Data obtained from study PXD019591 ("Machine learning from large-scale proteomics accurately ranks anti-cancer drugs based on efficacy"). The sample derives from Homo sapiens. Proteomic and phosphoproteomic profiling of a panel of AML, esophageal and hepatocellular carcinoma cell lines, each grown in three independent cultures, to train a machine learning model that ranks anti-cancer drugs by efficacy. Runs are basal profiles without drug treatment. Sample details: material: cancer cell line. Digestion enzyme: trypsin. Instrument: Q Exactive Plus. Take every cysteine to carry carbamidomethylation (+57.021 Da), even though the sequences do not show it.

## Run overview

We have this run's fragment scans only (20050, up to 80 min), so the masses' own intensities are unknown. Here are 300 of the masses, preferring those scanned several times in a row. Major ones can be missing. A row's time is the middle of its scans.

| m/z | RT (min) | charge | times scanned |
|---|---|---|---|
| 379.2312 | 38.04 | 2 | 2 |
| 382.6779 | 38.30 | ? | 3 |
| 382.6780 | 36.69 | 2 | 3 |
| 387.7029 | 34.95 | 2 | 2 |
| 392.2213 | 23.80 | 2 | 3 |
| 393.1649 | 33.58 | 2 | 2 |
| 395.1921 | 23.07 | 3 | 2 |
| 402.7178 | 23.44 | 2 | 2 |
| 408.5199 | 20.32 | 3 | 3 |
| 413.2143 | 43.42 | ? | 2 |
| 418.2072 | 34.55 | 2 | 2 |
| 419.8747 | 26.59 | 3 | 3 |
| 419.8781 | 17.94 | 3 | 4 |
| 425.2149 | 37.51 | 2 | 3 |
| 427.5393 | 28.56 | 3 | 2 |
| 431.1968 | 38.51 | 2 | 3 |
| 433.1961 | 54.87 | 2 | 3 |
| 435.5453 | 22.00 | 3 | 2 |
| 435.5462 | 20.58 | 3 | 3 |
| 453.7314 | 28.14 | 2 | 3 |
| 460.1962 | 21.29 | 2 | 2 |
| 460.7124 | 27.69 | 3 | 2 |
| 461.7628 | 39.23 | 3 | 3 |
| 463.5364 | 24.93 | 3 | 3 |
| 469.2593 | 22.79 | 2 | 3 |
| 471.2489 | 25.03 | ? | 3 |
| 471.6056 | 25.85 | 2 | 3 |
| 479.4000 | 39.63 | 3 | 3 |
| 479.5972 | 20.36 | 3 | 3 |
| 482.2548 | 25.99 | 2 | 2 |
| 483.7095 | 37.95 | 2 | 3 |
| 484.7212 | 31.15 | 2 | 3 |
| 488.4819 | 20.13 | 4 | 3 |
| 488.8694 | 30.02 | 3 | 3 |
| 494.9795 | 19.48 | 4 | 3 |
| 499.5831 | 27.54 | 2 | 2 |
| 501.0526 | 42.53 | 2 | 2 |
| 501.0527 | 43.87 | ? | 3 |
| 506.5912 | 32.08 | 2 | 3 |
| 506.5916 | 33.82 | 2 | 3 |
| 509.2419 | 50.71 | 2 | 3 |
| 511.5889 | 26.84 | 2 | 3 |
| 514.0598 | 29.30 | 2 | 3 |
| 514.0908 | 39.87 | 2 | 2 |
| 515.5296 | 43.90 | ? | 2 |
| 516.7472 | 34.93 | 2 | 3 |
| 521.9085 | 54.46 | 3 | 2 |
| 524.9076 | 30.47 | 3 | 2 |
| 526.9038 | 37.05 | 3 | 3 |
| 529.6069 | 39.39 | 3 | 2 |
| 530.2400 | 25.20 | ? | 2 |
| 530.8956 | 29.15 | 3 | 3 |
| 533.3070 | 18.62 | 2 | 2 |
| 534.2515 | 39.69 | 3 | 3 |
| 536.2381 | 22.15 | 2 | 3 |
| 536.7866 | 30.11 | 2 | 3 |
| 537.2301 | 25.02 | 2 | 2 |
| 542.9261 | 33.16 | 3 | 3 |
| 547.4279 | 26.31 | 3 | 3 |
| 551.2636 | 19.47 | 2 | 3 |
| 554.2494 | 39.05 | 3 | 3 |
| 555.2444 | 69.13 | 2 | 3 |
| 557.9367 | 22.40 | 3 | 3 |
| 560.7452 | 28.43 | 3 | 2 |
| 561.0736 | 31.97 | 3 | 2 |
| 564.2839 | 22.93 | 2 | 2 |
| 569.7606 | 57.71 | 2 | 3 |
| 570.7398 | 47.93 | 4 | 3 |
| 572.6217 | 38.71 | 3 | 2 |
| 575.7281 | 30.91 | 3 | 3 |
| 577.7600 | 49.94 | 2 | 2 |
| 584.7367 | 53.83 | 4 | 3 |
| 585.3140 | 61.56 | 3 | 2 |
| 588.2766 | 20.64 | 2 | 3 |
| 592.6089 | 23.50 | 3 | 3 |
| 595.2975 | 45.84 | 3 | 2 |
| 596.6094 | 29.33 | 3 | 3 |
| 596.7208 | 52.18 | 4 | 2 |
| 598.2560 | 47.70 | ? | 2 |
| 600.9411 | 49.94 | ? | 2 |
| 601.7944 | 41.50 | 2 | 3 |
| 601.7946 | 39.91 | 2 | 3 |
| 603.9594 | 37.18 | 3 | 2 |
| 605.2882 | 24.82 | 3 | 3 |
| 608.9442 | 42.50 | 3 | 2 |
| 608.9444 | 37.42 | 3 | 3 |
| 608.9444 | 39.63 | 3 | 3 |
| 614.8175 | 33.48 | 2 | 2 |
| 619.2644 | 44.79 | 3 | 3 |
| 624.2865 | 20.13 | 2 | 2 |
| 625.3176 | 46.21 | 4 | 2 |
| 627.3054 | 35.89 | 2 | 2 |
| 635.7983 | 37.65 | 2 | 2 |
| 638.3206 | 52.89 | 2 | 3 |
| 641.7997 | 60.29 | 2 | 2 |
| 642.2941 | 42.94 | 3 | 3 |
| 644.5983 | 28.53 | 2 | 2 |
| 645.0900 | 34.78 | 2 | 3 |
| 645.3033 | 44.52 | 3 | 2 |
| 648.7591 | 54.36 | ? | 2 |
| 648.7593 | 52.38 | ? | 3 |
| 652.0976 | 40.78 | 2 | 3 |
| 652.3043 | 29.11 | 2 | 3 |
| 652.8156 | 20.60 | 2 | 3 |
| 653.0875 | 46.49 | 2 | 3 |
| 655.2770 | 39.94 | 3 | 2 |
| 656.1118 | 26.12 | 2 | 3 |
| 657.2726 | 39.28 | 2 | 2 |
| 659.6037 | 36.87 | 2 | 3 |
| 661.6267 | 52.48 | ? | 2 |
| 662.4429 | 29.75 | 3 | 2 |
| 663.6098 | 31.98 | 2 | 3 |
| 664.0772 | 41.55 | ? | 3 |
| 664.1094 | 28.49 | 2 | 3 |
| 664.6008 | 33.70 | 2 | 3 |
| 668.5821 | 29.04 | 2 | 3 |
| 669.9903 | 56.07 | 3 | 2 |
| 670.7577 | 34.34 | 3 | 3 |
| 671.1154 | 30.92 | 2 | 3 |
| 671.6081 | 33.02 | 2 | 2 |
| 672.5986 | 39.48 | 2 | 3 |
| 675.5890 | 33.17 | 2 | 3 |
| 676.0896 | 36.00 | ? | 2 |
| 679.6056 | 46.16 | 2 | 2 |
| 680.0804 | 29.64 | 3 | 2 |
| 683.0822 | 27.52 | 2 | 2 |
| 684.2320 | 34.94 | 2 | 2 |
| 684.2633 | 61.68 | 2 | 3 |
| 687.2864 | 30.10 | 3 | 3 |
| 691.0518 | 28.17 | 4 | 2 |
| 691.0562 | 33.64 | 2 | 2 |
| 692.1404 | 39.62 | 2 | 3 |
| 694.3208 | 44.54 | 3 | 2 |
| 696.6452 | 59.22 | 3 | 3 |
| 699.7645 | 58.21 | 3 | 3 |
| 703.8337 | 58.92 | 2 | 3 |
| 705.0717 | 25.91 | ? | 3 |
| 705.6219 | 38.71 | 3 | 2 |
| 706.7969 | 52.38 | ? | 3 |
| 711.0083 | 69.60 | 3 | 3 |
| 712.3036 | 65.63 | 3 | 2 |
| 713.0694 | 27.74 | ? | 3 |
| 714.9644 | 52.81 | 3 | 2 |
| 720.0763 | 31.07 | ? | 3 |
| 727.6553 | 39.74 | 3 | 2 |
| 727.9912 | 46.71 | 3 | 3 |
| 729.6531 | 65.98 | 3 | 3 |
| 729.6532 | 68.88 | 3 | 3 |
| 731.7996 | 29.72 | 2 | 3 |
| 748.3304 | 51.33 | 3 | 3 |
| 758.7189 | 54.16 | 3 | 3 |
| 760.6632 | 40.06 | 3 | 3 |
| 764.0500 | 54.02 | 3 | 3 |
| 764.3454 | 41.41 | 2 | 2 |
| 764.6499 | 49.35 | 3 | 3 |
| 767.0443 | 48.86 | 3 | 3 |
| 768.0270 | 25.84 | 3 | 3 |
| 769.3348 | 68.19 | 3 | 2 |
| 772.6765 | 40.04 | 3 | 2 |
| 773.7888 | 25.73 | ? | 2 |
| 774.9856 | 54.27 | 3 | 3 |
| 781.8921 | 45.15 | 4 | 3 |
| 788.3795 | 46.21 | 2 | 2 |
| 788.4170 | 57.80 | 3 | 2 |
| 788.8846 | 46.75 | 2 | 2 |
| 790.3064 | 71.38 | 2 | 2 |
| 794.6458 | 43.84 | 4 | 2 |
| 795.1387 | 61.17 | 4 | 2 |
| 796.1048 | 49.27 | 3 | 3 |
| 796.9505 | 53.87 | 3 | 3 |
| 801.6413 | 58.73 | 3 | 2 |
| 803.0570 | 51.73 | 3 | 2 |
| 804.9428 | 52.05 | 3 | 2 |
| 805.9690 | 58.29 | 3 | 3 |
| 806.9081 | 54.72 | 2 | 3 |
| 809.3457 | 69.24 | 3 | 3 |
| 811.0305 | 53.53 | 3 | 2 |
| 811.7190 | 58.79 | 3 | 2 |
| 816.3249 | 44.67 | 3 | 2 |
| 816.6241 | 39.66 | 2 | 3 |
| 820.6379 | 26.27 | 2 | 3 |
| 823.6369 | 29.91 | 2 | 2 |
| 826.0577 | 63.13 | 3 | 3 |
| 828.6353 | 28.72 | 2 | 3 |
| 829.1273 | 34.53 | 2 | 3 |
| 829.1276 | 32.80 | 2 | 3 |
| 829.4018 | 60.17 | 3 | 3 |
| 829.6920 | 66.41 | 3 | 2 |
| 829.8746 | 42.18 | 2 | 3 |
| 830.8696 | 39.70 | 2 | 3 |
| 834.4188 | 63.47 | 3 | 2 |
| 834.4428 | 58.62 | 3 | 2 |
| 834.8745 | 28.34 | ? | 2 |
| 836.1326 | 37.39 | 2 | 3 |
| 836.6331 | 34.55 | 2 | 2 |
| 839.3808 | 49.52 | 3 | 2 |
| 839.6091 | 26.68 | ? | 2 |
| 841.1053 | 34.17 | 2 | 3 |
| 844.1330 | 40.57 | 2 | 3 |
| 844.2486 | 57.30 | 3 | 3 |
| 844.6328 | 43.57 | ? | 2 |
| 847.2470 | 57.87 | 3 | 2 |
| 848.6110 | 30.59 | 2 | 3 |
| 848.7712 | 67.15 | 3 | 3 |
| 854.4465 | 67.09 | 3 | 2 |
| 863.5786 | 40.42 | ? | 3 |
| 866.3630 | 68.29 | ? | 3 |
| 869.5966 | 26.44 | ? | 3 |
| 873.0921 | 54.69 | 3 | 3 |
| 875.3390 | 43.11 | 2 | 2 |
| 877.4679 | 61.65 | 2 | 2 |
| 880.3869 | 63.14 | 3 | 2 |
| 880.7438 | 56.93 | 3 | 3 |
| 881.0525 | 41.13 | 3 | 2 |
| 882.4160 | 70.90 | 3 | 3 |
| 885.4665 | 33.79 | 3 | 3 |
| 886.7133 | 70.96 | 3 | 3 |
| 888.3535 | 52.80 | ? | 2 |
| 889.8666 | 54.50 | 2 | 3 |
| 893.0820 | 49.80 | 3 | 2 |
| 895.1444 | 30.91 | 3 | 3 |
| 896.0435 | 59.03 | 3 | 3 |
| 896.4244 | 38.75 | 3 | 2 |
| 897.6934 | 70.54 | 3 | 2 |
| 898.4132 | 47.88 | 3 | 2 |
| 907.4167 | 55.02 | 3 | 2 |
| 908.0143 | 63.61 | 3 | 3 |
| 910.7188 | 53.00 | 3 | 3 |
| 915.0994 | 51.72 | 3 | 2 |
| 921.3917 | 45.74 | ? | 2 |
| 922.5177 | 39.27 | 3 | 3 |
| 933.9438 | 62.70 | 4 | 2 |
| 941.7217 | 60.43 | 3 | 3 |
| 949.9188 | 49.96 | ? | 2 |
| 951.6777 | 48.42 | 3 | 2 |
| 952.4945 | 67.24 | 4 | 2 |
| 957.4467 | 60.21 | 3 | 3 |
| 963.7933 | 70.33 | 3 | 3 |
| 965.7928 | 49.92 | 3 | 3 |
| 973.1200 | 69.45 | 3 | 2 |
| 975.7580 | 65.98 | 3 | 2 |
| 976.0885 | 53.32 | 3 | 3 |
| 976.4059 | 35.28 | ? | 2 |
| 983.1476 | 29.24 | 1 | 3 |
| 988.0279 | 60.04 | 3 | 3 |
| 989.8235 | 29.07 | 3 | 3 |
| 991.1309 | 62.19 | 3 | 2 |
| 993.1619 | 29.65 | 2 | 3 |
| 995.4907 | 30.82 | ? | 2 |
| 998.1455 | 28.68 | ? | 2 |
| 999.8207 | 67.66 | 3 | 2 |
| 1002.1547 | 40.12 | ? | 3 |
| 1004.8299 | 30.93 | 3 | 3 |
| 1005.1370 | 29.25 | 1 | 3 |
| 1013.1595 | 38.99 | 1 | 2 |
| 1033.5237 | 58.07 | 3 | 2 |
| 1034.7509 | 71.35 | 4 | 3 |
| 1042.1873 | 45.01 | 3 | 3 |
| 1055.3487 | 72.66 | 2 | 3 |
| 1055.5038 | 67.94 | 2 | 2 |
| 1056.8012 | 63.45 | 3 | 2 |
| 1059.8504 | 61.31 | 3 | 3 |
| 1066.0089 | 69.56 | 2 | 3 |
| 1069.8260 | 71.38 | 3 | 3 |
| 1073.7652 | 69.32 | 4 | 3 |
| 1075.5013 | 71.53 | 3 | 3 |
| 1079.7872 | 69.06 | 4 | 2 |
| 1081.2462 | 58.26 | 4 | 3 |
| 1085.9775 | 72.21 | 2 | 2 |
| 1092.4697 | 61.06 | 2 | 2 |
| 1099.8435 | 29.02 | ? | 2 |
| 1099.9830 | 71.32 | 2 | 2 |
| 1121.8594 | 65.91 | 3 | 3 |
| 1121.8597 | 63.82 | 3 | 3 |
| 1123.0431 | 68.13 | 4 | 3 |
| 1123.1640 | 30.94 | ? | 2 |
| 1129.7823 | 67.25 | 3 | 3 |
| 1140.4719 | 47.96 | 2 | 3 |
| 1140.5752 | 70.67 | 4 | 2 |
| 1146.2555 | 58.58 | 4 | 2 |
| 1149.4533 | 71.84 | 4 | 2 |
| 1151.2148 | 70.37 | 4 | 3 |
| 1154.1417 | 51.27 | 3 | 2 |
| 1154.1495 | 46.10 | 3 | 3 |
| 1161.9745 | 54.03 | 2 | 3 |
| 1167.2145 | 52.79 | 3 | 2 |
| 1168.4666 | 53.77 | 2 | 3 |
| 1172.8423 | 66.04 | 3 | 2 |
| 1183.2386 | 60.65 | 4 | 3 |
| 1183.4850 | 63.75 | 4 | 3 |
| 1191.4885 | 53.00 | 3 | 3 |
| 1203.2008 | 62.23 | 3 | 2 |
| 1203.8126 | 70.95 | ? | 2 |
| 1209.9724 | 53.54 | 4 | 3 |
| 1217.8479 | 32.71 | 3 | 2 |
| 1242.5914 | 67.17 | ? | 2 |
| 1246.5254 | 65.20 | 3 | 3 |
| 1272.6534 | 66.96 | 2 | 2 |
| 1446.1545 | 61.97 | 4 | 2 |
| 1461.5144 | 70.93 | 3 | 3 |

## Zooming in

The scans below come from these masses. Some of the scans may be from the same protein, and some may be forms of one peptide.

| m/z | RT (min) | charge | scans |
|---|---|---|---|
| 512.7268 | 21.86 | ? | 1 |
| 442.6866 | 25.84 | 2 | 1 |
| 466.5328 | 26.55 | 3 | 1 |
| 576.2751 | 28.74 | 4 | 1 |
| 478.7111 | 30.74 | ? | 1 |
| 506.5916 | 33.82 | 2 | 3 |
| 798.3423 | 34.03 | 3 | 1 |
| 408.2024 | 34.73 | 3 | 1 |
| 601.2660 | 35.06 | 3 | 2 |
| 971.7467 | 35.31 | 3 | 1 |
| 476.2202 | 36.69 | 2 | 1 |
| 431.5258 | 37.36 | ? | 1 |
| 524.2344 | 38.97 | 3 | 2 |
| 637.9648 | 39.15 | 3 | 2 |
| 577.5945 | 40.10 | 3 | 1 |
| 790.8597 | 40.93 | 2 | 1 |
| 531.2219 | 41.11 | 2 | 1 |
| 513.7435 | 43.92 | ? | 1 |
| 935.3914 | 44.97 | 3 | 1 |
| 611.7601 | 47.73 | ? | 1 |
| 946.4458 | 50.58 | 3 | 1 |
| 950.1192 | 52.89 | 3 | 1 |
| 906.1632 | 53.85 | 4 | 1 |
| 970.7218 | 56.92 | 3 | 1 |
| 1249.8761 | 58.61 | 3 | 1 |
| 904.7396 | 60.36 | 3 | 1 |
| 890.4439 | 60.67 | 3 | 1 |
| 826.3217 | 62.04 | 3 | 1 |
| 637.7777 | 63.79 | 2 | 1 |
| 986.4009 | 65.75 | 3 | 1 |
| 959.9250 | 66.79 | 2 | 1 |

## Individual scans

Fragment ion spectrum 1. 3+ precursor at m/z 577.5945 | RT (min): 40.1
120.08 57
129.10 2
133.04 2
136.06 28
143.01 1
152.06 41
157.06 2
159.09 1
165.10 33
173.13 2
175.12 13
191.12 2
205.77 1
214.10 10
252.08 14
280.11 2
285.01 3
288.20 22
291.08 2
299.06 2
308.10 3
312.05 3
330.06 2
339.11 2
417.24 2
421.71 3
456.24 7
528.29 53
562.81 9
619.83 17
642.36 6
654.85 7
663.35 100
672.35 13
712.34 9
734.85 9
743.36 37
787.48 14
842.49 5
Assignments: 120.08 is immonium F, 133.04 is immonium C(cam), 175.12 is y1, 280.11 is a2, 288.20 is y2, 308.10 is b2, 417.24 is y3, 528.29 is y10++, 562.81 is y11-H3PO4++, 619.83 is y12-H3PO4++, 642.36 is y6, 663.35 is y13-H3PO4++, 712.34 is y13++, 743.36 is y14-H3PO4++
Interpretation: FCSNS(ph)GRLSGPAELR
Estimated probability: 65%
Lower-ranked matches: FCSNSGRLS(ph)GPAELR, 35%
Positional isomers that this scan does not fully resolve.
From: Melanoma inhibitory activity protein 2 (MIA2, Q96PC5)

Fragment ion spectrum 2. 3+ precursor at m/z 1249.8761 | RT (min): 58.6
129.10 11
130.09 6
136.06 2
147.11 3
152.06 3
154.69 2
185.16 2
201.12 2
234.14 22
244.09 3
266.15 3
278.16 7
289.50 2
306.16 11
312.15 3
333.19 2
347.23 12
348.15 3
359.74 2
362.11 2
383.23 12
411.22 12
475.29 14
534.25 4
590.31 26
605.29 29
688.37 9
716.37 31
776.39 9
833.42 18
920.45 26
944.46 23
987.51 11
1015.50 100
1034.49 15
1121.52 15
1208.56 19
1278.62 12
Assignments: 129.10 is y1-H2O, 130.09 is y1-NH3, 147.11 is y1, 201.12 is internal SL, 234.14 is y2, 244.09 is internal DQ, 266.15 is internal APP, 306.16 is internal PAH, 312.15 is b3, 347.23 is y3, 362.11 is internal PPS(ph), 383.23 is a4, 411.22 is b4, 475.29 is y4, 534.25 is internal PAHPM, 590.31 is y5, 605.29 is internal PAHPMA, 716.37 is b7, 776.39 is y6, 833.42 is y7, 920.45 is y8, 944.46 is b9, 987.51 is a10, 1015.50 is b10, 1034.49 is y9, 1121.52 is y10, 1208.56 is y11, 1278.62 is b13-H3PO4
Interpretation: (pyro)-QSLVPAHPMAPPS(ph)PSTTSSNNNSSSSSNSGWDQLSK
Estimated probability: 50%
Lower-ranked matches: (pyro)-QSLVPAHPMAPPSPSTTSSNNNS(ph)SSSSNSGWDQLSK, 5%; (pyro)-QSLVPAHPMAPPSPSTTSS(ph)NNNSSSSSNSGWDQLSK, 5%; (pyro)-QSLVPAHPMAPPSPSTTSSNNNSS(ph)SSSNSGWDQLSK, 5%
Positional isomers that this scan does not fully resolve.
From: RNA-binding motif, single-stranded-interacting protein 1 (RBMS1, P29558), if the peptide is right

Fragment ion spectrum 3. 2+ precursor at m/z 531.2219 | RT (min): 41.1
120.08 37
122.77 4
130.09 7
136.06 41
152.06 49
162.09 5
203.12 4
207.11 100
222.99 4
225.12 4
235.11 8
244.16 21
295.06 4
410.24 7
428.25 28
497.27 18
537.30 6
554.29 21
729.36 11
Assignments: 120.08 is immonium F, 130.09 is y1-NH3, 207.11 is a2, 235.11 is b2, 244.16 is y2, 410.24 is y4-H2O, 428.25 is y4, 497.27 is y5-H3PO4, 729.36 is y7-H3PO4
Interpretation: SFMTS(ph)PSPK
Estimated probability: 70%
Lower-ranked matches: nothing close
From: Claspin (CLSPN, Q9HAW4), if the peptide is right

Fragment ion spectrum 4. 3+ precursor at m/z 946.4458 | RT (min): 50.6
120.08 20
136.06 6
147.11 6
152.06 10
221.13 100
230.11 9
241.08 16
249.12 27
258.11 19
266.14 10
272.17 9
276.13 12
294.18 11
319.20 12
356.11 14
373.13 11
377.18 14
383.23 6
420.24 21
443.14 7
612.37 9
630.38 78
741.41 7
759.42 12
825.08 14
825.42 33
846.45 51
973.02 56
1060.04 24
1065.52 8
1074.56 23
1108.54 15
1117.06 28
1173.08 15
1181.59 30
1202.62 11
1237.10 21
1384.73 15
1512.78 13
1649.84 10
Assignments: 120.08 is immonium F, 147.11 is y1, 221.13 is a2, 230.11 is internal QE-CO, 249.12 is b2, 258.11 is internal QE, 276.13 is internal FQ, 319.20 is y3, 373.13 is internal QED, 377.18 is b3, 383.23 is internal SPVV, 420.24 is y4, 612.37 is y6-H2O, 630.38 is y6, 741.41 is y7-H2O, 759.42 is y7, 846.45 is y8, 973.02 is y18-H3PO4++, 1060.04 is y20-H3PO4++, 1065.52 is y19++, 1074.56 is y10, 1202.62 is y11, 1384.73 is y13-H3PO4, 1512.78 is y14-H3PO4, 1649.84 is y15-H3PO4
Interpretation: TFQEDSSPVVHQS(ph)LQEVSEPLTATK
Estimated probability: 99%
Lower-ranked matches: nothing close
From: Tyrosine-protein phosphatase non-receptor type 14 (PTPN14, Q15678)

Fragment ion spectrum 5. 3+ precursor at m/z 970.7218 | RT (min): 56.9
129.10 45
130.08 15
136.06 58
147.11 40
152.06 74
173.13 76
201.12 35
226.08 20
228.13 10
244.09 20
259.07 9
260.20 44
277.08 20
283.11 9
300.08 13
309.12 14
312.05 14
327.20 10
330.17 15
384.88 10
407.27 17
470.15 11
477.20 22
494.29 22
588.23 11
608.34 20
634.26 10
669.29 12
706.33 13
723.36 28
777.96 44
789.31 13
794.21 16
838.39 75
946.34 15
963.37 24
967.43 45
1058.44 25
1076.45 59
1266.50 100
Assignments: 129.10 is y1-H2O, 130.08 is y1-NH3, 147.11 is y1, 173.13 is a2, 201.12 is b2, 226.08 is internal EN-H2O, 228.13 is internal NL, 244.09 is internal EN, 259.07 is internal EM(ox)-H2O, 260.20 is y2, 277.08 is internal EM(ox), 327.20 is internal NLV, 330.17 is b3, 407.27 is y3, 477.20 is b4, 494.29 is y4, 588.23 is b5-H2O, 608.34 is y5, 723.36 is y6, 838.39 is y7, 946.34 is b8-NH3, 963.37 is b8, 967.43 is y8, 1058.44 is b9-H2O, 1076.45 is b9, 1266.50 is y11-H3PO4
Interpretation: SLEM(ox)ENENLVENGADS(ph)DEDDNSFLK
Estimated probability: 99%
Lower-ranked matches: nothing close
From: LIM domain and actin-binding protein 1 (LIMA1, Q9UHB6)

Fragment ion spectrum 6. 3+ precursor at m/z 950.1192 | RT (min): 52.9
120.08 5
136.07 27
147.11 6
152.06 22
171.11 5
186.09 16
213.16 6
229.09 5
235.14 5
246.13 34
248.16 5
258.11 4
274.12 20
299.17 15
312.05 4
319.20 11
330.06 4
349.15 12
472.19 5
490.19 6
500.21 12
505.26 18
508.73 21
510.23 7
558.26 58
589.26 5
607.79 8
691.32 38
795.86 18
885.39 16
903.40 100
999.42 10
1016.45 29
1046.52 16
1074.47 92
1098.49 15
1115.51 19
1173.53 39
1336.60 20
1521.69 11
Assignments: 147.11 is y1, 171.11 is internal LG, 186.09 is internal AN, 213.16 is internal VL, 229.09 is internal NN, 246.13 is a2, 248.16 is y2, 258.11 is internal GEA, 274.12 is b2, 299.17 is internal VQA, 319.20 is y3, 349.15 is internal GQY, 472.19 is b4-H2O, 490.19 is b4, 505.26 is y5, 589.26 is b5, 691.32 is y7, 903.40 is y9, 999.42 is b9-NH3, 1016.45 is b9, 1074.47 is y11, 1098.49 is b10-NH3, 1115.51 is b10, 1173.53 is y12, 1336.60 is y13, 1521.69 is y15
Interpretation: CISEVQANNVVLGQYVGNPDGEGEATK
Estimated probability: 99%
Lower-ranked matches: nothing close
From: Glucose-6-phosphate 1-dehydrogenase (G6PD, P11413)

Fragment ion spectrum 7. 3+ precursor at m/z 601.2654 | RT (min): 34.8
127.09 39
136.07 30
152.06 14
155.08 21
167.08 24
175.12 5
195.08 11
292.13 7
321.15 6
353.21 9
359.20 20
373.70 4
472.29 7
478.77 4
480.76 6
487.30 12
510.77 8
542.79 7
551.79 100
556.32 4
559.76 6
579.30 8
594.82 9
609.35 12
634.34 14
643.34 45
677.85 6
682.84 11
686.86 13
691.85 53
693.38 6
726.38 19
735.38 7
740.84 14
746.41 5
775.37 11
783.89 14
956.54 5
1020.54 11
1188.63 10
Assignments: 175.12 is y1, 321.15 is b5++, 359.20 is y3, 472.29 is y4
Interpretation: FDQLHREY(ph)CLSPR at M+1
Estimated probability: 35%
Lower-ranked matches: nothing close
From: Holliday junction recognition protein (HJURP, Q8NCD3), if the peptide is right

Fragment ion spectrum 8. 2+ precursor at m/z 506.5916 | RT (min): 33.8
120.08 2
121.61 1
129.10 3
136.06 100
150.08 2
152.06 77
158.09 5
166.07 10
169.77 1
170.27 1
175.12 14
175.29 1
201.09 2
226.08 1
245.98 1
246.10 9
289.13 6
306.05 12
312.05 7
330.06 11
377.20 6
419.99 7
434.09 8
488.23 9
Assignments: no assignments
Interpretation: no reliable match

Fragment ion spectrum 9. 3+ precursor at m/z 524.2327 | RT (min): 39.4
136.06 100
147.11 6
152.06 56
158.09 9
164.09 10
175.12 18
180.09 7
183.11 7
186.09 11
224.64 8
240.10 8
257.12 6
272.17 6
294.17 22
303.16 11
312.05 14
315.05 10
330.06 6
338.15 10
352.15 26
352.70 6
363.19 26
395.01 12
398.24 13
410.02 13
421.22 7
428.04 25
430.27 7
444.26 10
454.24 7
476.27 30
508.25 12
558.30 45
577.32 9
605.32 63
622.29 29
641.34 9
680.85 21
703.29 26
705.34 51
Assignments: 158.09 is y1-NH3, 175.12 is y1, 294.17 is b2, 303.16 is b5-H3PO4++, 352.15 is b5++, 352.70 is b6-H3PO4++, 363.19 is b3-H3PO4, 421.22 is y3, 444.26 is y4-CH4SO, 476.27 is b4-H3PO4, 508.25 is y4, 558.30 is y5-CH4SO, 605.32 is b5-H3PO4, 622.29 is y5, 703.29 is b5, 705.34 is y6-CH4SO
Interpretation: RHS(ph)LEVM(ox)NSM(ox)VR
Estimated probability: 99%
Lower-ranked matches: nothing close
From: Tyrosine-protein phosphatase non-receptor type 14 (PTPN14, Q15678)

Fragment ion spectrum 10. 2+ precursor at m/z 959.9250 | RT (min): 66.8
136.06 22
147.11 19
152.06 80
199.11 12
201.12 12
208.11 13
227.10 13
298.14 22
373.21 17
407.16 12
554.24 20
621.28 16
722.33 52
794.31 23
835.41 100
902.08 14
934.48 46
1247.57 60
Assignments: 147.11 is y1, 201.12 is internal SL, 298.14 is b3-H2O, 621.28 is y4, 722.33 is y5, 835.41 is y6, 934.48 is y7
Interpretation: DSLSS(ph)PGNFVLTCQWK
Estimated probability: 70%
Lower-ranked matches: DSLS(ph)SPGNFVLTCQWK, 15%; DS(ph)LSSPGNFVLTCQWK, 5%
Positional isomers that this scan does not fully resolve.
From: Breast cancer anti-estrogen resistance protein 3 (BCAR3, O75815)

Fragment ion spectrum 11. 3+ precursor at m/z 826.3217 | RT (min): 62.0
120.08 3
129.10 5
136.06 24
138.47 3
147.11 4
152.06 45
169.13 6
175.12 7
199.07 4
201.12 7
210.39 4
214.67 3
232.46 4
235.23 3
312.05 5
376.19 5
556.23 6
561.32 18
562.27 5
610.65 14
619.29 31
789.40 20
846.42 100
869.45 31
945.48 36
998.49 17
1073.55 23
Assignments: 175.12 is y1, 376.19 is y3, 562.27 is y4, 610.65 is b9++, 619.29 is y5, 789.40 is y7, 846.42 is y8, 945.48 is y9, 1073.55 is y11
Interpretation: MES(ph)HS(ph)EDEDLAGAVGGLGWNSR
Estimated probability: 90%
Lower-ranked matches: nothing close
From: Protein HEXIM2 (HEXIM2, Q96MH2)

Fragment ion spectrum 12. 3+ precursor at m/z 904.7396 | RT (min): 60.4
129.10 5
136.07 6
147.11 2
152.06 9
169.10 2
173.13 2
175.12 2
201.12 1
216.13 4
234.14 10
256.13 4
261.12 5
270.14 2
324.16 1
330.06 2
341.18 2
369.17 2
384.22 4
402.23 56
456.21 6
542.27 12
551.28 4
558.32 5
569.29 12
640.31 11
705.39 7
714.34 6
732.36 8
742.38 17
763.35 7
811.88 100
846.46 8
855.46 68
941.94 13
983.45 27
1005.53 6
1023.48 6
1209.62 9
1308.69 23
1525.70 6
Assignments: 169.10 is internal PA, 173.13 is a2, 175.12 is y1, 201.12 is b2, 261.12 is internal YP, 270.14 is b3-H3PO4, 324.16 is internal PPE, 456.21 is b5-H3PO4, 542.27 is y4, 569.29 is b6-H3PO4, 640.31 is internal PPEMGK, 732.36 is b7-H3PO4, 763.35 is y14++, 811.88 is y15++, 941.94 is y17++, 983.45 is y9, 1023.48 is y18++, 1525.70 is y14
Interpretation: SLS(ph)EGLYPYPPEMGKPATGDFGYR
Estimated probability: 75%
Lower-ranked matches: S(ph)LSEGLYPYPPEMGKPATGDFGYR, 15%
Positional isomers that this scan does not fully resolve.
From: Tensin-2 (TNS2, Q63HR2)

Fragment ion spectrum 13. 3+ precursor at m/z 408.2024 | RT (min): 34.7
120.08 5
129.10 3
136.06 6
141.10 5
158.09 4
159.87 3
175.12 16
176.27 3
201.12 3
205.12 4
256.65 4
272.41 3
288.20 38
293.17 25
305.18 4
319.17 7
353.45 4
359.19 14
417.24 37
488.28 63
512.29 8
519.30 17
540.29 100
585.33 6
Assignments: 158.09 is y1-NH3, 175.12 is y1, 288.20 is y2, 293.17 is y5++, 319.17 is b7-H3PO4++, 417.24 is y3, 488.28 is y4, 519.30 is y10-H3PO4++, 540.29 is b6-H3PO4, 585.33 is y5
Interpretation: SGRLS(ph)GPAELR
Estimated probability: 90%
Lower-ranked matches: S(ph)GRLSGPAELR, 5%
Positional isomers that this scan does not fully resolve.
From: Melanoma inhibitory activity protein 2 (MIA2, Q96PC5)

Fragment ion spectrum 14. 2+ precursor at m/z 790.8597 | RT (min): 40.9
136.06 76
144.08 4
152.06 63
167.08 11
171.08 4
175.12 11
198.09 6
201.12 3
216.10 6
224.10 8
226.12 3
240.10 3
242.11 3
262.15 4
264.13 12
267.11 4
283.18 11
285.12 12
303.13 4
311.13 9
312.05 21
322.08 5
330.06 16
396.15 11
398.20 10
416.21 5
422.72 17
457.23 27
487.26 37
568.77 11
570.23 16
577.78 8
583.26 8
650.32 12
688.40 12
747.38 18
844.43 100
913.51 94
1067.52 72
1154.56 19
Assignments: 175.12 is y1, 198.09 is b3-H2O, 201.12 is internal SI, 216.10 is b3, 224.10 is internal SPG-H2O, 226.12 is internal PQ, 242.11 is internal SPG, 262.15 is y2, 322.08 is internal PGS(ph), 398.20 is b5-H2O, 416.21 is b5, 422.72 is y7++, 457.23 is y8-H3PO4++, 487.26 is y4, 577.78 is y11-H3PO4++, 583.26 is y10++, 650.32 is y5, 747.38 is y6, 844.43 is y7, 1067.52 is y10-H3PO4, 1154.56 is y11-H3PO4
Interpretation: AGSISPGS(ph)PPYPQSR
Estimated probability: 99%
Lower-ranked matches: nothing close
From: Tensin-2 (TNS2, Q63HR2)

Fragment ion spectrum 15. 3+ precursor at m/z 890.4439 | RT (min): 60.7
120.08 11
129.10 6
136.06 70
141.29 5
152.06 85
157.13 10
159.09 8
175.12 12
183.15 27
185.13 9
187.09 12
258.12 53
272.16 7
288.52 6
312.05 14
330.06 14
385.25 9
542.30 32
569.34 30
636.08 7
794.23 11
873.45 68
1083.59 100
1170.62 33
Assignments: 157.13 is a2, 175.12 is y1, 185.13 is b2, 272.16 is b3, 542.30 is y9++, 873.45 is y7, 1083.59 is y9, 1170.62 is y10
Interpretation: ALSYAS(ph)LDKEDLLSPINQNTLQR
Estimated probability: 50%
Lower-ranked matches: ALSY(ph)ASLDKEDLLSPINQNTLQR, 25%; ALS(ph)YASLDKEDLLSPINQNTLQR, 10%
Positional isomers that this scan does not fully resolve.
From: Rapamycin-insensitive companion of mTOR (RICTOR, Q6R327)

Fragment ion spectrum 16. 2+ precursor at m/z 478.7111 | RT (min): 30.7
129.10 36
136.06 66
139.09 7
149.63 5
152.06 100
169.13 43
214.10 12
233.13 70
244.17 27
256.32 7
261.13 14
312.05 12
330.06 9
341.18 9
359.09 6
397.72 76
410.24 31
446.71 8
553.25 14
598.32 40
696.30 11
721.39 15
Assignments: 129.10 is y1-H2O, 233.13 is a2, 244.17 is y2, 261.13 is b2, 410.24 is y4-H3PO4, 446.71 is precursor-CH4SO++, 598.32 is y6-H3PO4, 696.30 is y6
Interpretation: M(ox)ISTPS(ph)PK
Estimated probability: 55%
Lower-ranked matches: M(ox)IST(ph)PSPK, 25%; M(ox)IS(ph)TPSPK, 10%
Positional isomers that this scan does not fully resolve.
From: Nuclear cap-binding protein subunit 3 (NCBP3, Q53F19)

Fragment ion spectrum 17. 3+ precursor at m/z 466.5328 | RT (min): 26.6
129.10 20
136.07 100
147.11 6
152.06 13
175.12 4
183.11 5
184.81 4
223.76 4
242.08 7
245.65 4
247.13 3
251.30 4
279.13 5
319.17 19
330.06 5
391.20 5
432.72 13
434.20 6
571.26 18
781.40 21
Assignments: 175.12 is y1, 319.17 is y3, 391.20 is y7++, 432.72 is y8-H3PO4++, 434.20 is y4, 571.26 is y5, 781.40 is y7
Interpretation: YGSQT(ph)PLHDGSR
Estimated probability: 85%
Lower-ranked matches: YGS(ph)QTPLHDGSR, 5%
Positional isomers that this scan does not fully resolve.
From: Transcription elongation factor SPT5 (SUPT5H, O00267)

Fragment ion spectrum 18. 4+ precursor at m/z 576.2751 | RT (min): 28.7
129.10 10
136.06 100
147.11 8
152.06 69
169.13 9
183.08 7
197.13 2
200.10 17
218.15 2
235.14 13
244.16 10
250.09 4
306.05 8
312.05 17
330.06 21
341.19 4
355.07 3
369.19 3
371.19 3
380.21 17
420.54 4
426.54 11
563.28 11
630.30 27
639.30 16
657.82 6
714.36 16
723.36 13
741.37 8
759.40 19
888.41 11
Assignments: 129.10 is y1-H2O, 147.11 is y1, 244.16 is y2, 341.19 is b3, 371.19 is b7-H3PO4++, 380.21 is y7++, 563.28 is y5, 639.30 is b13-H3PO4++, 723.36 is b15-H3PO4++, 741.37 is b7-H3PO4, 759.40 is y7
Interpretation: PSRPPS(ph)HPSAHGSPAPVSTMPK
Estimated probability: 65%
Lower-ranked matches: PSRPPSHPSAHGS(ph)PAPVSTMPK, 15%
Positional isomers that this scan does not fully resolve.
From: Ataxin-2 (ATXN2, Q99700), if the peptide is right

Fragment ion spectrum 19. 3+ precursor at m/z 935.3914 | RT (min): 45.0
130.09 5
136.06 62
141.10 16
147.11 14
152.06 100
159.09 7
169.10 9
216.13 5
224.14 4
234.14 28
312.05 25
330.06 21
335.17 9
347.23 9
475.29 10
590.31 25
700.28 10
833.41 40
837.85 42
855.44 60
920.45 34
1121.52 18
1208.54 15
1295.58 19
Assignments: 130.09 is y1-NH3, 141.10 is a2, 147.11 is y1, 159.09 is immonium W, 169.10 is b2, 216.13 is y2-H2O, 234.14 is y2, 335.17 is b4-H3PO4, 347.23 is y3, 475.29 is y4, 590.31 is y5, 833.41 is y7, 920.45 is y8, 1121.52 is y10, 1208.54 is y11, 1295.58 is y12
Interpretation: APPS(ph)PSTTSSNNNSSSSSNSGWDQLSK
Estimated probability: 55%
Lower-ranked matches: APPSPS(ph)TTSSNNNSSSSSNSGWDQLSK, 5%; APPSPSTTS(ph)SNNNSSSSSNSGWDQLSK, 5%; APPSPSTTSS(ph)NNNSSSSSNSGWDQLSK, 5%
Positional isomers that this scan does not fully resolve.
From: RNA-binding motif, single-stranded-interacting protein 1 (RBMS1, P29558), if the peptide is right

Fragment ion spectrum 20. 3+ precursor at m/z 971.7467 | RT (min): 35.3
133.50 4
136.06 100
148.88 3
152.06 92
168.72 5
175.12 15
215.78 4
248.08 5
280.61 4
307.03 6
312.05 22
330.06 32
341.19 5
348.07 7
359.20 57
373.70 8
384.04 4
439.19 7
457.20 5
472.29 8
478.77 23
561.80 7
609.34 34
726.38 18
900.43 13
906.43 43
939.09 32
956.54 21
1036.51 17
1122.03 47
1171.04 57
Assignments: 175.12 is y1, 341.19 is y3-H2O, 359.20 is y3, 373.70 is y6++, 457.20 is b6-H2O, 472.29 is y4, 478.77 is y8++, 609.34 is y5, 726.38 is y13-H3PO4++, 956.54 is y8
Interpretation: SGSGSVGNGSSRYS(ph)PSQNS(ph)PIHHIPSR at M+1
Estimated probability: 25%
Lower-ranked matches: SGSGS(ph)VGNGSSRYSPSQNS(ph)PIHHIPSR at M+1, 10%; SGS(ph)GSVGNGSSRYSPSQNS(ph)PIHHIPSR at M+1, 5%; S(ph)GSGSVGNGSSRYSPSQNS(ph)PIHHIPSR at M+1, 5%
Positional isomers that this scan does not fully resolve.
From: Bcl-2-associated transcription factor 1 (BCLAF1, Q9NYF8), if the peptide is right

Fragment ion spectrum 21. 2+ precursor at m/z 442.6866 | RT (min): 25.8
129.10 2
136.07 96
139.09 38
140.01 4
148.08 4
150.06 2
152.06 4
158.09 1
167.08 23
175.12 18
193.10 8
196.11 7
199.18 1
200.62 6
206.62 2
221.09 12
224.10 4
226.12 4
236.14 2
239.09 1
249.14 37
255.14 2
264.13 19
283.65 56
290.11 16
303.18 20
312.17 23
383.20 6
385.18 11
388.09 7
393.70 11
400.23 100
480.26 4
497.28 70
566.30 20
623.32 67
Assignments: 136.07 is immonium Y, 158.09 is y1-NH3, 175.12 is y1, 193.10 is a2, 221.09 is b2, 226.12 is internal PQ, 249.14 is y4++, 283.65 is y5-H3PO4++, 290.11 is b3-H3PO4, 303.18 is y2, 312.17 is y6-H3PO4++, 383.20 is y3-NH3, 388.09 is b3, 400.23 is y3, 480.26 is y4-NH3, 497.28 is y4, 566.30 is y5-H3PO4, 623.32 is y6-H3PO4
Interpretation: YGS(ph)PPQR
Estimated probability: 99%
Lower-ranked matches: nothing close
From: Protein CASC3 (CASC3, O15234)

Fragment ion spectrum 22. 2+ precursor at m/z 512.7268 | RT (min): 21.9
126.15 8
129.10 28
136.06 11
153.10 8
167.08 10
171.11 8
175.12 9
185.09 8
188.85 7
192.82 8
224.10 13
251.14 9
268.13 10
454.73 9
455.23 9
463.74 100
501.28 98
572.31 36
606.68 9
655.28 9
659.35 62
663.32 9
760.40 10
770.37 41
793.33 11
Assignments: 167.08 is b2-H3PO4, 175.12 is y1, 251.14 is y4++, 268.13 is b3-H3PO4, 463.74 is precursor-H3PO4++, 501.28 is y4, 572.31 is y5, 659.35 is y6, 760.40 is y7
Interpretation: S(ph)PTSAPTQR
Estimated probability: 99%
Lower-ranked matches: nothing close
From: Tensin-2 (TNS2, Q63HR2)

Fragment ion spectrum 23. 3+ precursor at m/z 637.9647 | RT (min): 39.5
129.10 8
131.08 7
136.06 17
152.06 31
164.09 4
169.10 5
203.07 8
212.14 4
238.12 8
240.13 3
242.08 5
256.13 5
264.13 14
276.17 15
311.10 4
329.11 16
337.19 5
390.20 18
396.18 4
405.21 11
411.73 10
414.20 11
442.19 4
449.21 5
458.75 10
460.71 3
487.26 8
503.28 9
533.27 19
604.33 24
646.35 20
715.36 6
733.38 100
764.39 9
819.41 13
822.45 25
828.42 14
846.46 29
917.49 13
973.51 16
Assignments: 129.10 is y1-H2O, 131.08 is a2, 390.20 is y4, 449.21 is b9-H3PO4++, 503.28 is y5, 604.33 is y6, 715.36 is y7-H2O, 733.38 is y7, 764.39 is y15-H3PO4++, 828.42 is y16-H3PO4++, 846.46 is y8, 917.49 is y9
Interpretation: ASQSRPNS(ph)SALETLGGEK
Estimated probability: 40%
Lower-ranked matches: ASQS(ph)RPNSSALETLGGEK, 25%; ASQSRPNSS(ph)ALETLGGEK, 20%
Positional isomers that this scan does not fully resolve.
From: Serine/threonine-protein kinase 10 (STK10, O94804)

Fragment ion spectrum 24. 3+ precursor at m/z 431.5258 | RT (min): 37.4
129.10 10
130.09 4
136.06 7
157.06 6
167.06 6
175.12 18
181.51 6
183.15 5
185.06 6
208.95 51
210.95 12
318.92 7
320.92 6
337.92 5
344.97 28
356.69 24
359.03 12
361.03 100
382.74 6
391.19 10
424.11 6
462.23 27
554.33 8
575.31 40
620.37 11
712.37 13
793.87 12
Assignments: 175.12 is y1, 185.06 is b2-H3PO4, 356.69 is y6++, 391.19 is y3, 462.23 is y4, 575.31 is y5, 712.37 is y6
Interpretation: S(ph)DNALHLASER
Estimated probability: 99%
Lower-ranked matches: nothing close
From: Prickle-like protein 2 (PRICKLE2, Q7Z3G6)

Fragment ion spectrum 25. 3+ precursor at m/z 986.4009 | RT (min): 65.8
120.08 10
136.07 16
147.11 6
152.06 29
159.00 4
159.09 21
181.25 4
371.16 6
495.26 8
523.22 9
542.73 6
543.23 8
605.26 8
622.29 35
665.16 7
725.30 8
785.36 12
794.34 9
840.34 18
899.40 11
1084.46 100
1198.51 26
Assignments: 120.08 is immonium F, 147.11 is y1, 159.09 is immonium W, 371.16 is internal PSEG, 495.26 is y4, 542.73 is y9++, 543.23 is y9++ iso1, 725.30 is y6, 840.34 is y7, 1084.46 is y9, 1198.51 is y10
Interpretation: TSQQNVYNPSEGS(ph)TWNPFDDDNFSK
Estimated probability: 25%
Lower-ranked matches: TSQQNVYNPS(ph)EGSTWNPFDDDNFSK, 20%; TS(ph)QQNVYNPSEGSTWNPFDDDNFSK, 20%; T(ph)SQQNVYNPSEGSTWNPFDDDNFSK, 10%
Positional isomers that this scan does not fully resolve.
From: AP2-associated protein kinase 1 (AAK1, Q2M2I8), if the peptide is right

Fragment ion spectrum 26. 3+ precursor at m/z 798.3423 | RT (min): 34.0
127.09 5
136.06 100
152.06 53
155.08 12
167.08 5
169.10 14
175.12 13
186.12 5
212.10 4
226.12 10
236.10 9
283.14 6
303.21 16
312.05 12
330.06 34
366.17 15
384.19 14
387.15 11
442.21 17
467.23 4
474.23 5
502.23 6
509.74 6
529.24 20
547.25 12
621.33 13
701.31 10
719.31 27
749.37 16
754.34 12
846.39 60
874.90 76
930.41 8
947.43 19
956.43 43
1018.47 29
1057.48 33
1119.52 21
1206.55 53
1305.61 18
Assignments: 127.09 is internal GP-CO, 155.08 is internal GP, 169.10 is internal PA, 175.12 is y1, 212.10 is internal GGP, 226.12 is internal GPA, 283.14 is internal GGPA, 303.21 is y2, 366.17 is b5-H2O, 384.19 is b5, 474.23 is y8-H3PO4++, 509.74 is y9-H3PO4++, 529.24 is b6-H2O, 547.25 is b6, 749.37 is y6, 754.34 is y14-H3PO4++, 846.39 is y16-H3PO4++, 874.90 is y17-H3PO4++, 947.43 is y8-H3PO4, 956.43 is y18-H3PO4++, 1018.47 is y9-H3PO4, 1119.52 is y10-H3PO4, 1206.55 is y11-H3PO4, 1305.61 is y12-H3PO4
Interpretation: TGGPAYGPSSDVSTAS(ph)ETESEKR
Estimated probability: 90%
Lower-ranked matches: nothing close
From: RNA-binding protein FXR2 (FXR2, P51116)

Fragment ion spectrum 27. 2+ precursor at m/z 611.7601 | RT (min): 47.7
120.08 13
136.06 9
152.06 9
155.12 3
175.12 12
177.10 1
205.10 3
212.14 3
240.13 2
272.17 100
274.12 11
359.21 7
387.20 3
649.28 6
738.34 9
Assignments: 120.08 is immonium F, 175.12 is y1, 177.10 is a2, 205.10 is b2, 272.17 is y2, 274.12 is b3-H3PO4, 387.20 is y3, 738.34 is y6
Interpretation: FGS(ph)LTYSDPR
Estimated probability: 95%
Lower-ranked matches: nothing close
From: GATOR2 complex protein WDR59 (WDR59, Q6PJI9)

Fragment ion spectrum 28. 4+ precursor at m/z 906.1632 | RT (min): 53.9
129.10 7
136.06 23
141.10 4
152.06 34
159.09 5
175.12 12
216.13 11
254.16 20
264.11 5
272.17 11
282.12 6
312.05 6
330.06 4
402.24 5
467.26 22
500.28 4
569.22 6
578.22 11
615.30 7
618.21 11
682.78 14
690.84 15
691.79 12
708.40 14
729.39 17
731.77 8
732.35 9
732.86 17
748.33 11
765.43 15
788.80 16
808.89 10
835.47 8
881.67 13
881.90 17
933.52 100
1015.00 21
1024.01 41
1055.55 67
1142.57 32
Assignments: 175.12 is y1, 264.11 is b3-H2O, 282.12 is b3, 402.24 is y4, 569.22 is b12-H2O++, 578.22 is b12++, 615.30 is y6-NH3, 682.78 is b14-H2O++, 691.79 is b14++, 729.39 is y7, 748.33 is b15++, 881.67 is precursor-H3PO4++++, 1015.00 is y20-H3PO4++, 1055.55 is y11, 1142.57 is y12
Interpretation: SGHSDSN(deam)GFAGHINLPDLVQQS(ph)HSPAGTPTEGLGR
Estimated probability: 85%
Lower-ranked matches: nothing close
From: TRAF2 and NCK-interacting protein kinase (TNIK, Q9UKE5)

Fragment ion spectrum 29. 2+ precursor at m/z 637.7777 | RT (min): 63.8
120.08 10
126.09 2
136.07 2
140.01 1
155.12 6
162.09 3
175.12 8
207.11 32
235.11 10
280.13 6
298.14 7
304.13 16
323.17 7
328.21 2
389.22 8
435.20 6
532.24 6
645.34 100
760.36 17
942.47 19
Assignments: 120.08 is immonium F, 175.12 is y1, 207.11 is a2, 235.11 is b2, 304.13 is b3-H3PO4, 323.17 is y5++, 435.20 is y3, 532.24 is b5-H3PO4, 645.34 is y5, 760.36 is y6, 942.47 is y8-H3PO4
Interpretation: SFS(ph)LDPLMER
Estimated probability: 99%
Lower-ranked matches: nothing close
From: Tensin-2 (TNS2, Q63HR2)

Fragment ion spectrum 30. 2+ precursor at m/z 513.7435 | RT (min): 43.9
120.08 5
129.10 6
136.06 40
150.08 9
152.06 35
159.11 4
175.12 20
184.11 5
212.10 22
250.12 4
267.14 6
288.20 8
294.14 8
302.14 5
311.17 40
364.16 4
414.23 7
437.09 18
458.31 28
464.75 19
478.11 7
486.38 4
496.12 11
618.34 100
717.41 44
Assignments: 175.12 is y1, 212.10 is b2-H3PO4, 288.20 is y2, 311.17 is b3-H3PO4, 458.31 is y4, 464.75 is precursor-H3PO4++, 618.34 is y5, 717.41 is y6
Interpretation: T(ph)QVCGILR
Estimated probability: 99%
Lower-ranked matches: nothing close
From: Glucose-6-phosphate 1-dehydrogenase (G6PD, P11413)

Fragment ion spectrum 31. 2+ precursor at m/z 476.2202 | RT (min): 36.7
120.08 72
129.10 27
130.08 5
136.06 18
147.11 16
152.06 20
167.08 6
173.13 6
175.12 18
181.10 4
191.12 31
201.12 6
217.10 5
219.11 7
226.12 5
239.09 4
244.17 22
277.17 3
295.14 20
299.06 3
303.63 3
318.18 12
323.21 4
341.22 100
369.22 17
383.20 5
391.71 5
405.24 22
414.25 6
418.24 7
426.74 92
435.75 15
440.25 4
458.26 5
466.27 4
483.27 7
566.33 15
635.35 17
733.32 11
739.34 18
Assignments: 120.08 is immonium F, 129.10 is y1-H2O, 130.08 is y1-NH3, 147.11 is y1, 191.12 is a2, 219.11 is b2, 226.12 is internal PQ, 244.17 is y2, 318.18 is y6-H3PO4++, 323.21 is y3-H2O, 341.22 is y3, 391.71 is y7-H3PO4++, 566.33 is y5, 635.35 is y6-H3PO4, 733.32 is y6
Interpretation: AFS(ph)PQPPK
Estimated probability: 99%
Lower-ranked matches: nothing close
From: Kinesin-like protein KIF13A (KIF13A, Q9H1H9)

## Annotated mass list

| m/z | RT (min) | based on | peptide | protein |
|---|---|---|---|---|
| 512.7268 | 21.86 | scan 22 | S(ph)PTSAPTQR | TNS2 |
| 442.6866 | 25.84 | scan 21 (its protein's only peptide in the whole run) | YGS(ph)PPQR | CASC3 (rests on one peptide) |
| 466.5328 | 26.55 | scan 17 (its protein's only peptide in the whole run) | YGSQT(ph)PLHDGSR (site uncertain) | SUPT5H (rests on one peptide) |
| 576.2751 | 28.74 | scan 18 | PSRPPS(ph)HPSAHGSPAPVSTMPK (uncertain) | ATXN2, if the peptide is right |
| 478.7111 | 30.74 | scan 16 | M(ox)ISTPS(ph)PK (site uncertain) | NCBP3 |
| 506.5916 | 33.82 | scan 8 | no label | - |
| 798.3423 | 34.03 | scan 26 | TGGPAYGPSSDVSTAS(ph)ETESEKR | FXR2 |
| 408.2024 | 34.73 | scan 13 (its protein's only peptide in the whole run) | SGRLS(ph)GPAELR (site uncertain) | MIA2 (rests on one peptide) |
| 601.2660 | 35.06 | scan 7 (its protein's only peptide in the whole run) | FDQLHREY(ph)CLSPR at M+1 (only a guess) | HJURP, if the peptide is right (rests on one peptide) |
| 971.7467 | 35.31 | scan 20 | SGSGSVGNGSSRYS(ph)PSQNS(ph)PIHHIPSR at M+1 (only a guess) | BCLAF1, if the peptide is right |
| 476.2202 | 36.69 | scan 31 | AFS(ph)PQPPK | KIF13A |
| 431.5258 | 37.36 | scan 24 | S(ph)DNALHLASER | PRICKLE2 |
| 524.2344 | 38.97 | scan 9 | RHS(ph)LEVM(ox)NSM(ox)VR | PTPN14 |
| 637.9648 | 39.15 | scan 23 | ASQSRPNS(ph)SALETLGGEK (site uncertain) | STK10 |
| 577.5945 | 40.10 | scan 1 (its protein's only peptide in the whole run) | FCSNS(ph)GRLSGPAELR (site uncertain) | MIA2 (rests on one peptide) |
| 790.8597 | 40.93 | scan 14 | AGSISPGS(ph)PPYPQSR | TNS2 |
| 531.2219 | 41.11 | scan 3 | SFMTS(ph)PSPK (uncertain) | CLSPN, if the peptide is right |
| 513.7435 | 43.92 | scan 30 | T(ph)QVCGILR | G6PD |
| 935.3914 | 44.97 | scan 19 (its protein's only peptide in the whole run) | APPS(ph)PSTTSSNNNSSSSSNSGWDQLSK (uncertain) | RBMS1, if the peptide is right (rests on one peptide) |
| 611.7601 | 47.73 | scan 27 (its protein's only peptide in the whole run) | FGS(ph)LTYSDPR | WDR59 (rests on one peptide) |
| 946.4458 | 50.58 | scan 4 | TFQEDSSPVVHQS(ph)LQEVSEPLTATK | PTPN14 |
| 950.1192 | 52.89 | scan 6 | CISEVQANNVVLGQYVGNPDGEGEATK | G6PD |
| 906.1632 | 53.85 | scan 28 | SGHSDSN(deam)GFAGHINLPDLVQQS(ph)HSPAGTPTEGLGR | TNIK |
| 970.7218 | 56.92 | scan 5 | SLEM(ox)ENENLVENGADS(ph)DEDDNSFLK | LIMA1 |
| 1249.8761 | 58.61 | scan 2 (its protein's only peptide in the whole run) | (pyro)-QSLVPAHPMAPPS(ph)PSTTSSNNNSSSSSNSGWDQLSK (uncertain) | RBMS1, if the peptide is right (rests on one peptide) |
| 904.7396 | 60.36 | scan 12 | SLS(ph)EGLYPYPPEMGKPATGDFGYR (site uncertain) | TNS2 |
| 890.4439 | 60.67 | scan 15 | ALSYAS(ph)LDKEDLLSPINQNTLQR (site uncertain) | RICTOR |
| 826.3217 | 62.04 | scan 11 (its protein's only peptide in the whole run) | MES(ph)HS(ph)EDEDLAGAVGGLGWNSR | HEXIM2 (rests on one peptide) |
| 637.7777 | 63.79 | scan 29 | SFS(ph)LDPLMER | TNS2 |
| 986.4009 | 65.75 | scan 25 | TSQQNVYNPSEGS(ph)TWNPFDDDNFSK (only a guess) | AAK1, if the peptide is right |
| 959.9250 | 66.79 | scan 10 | DSLSS(ph)PGNFVLTCQWK (site uncertain) | BCAR3 |

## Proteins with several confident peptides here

- Scans 1 and 13: 2 peptides of Melanoma inhibitory activity protein 2 (MIA2, Q96PC5). These scans cover residues 1235-1249 of its 1412 residues.
- Scans 4 and 9: 2 peptides of Tyrosine-protein phosphatase non-receptor type 14 (PTPN14, Q15678). These scans cover residues 608-632 and 640-651 of its 1187 residues.
- Scans 6 and 30: 2 peptides of Glucose-6-phosphate 1-dehydrogenase (G6PD, P11413). These scans cover residues 10-17 and 294-320 of its 515 residues.
- Scans 12, 14, 22 and 29: 4 peptides of Tensin-2 (TNS2, Q63HR2). These scans cover residues 118-127, 646-669, 828-842 and 931-939 of its 1409 residues.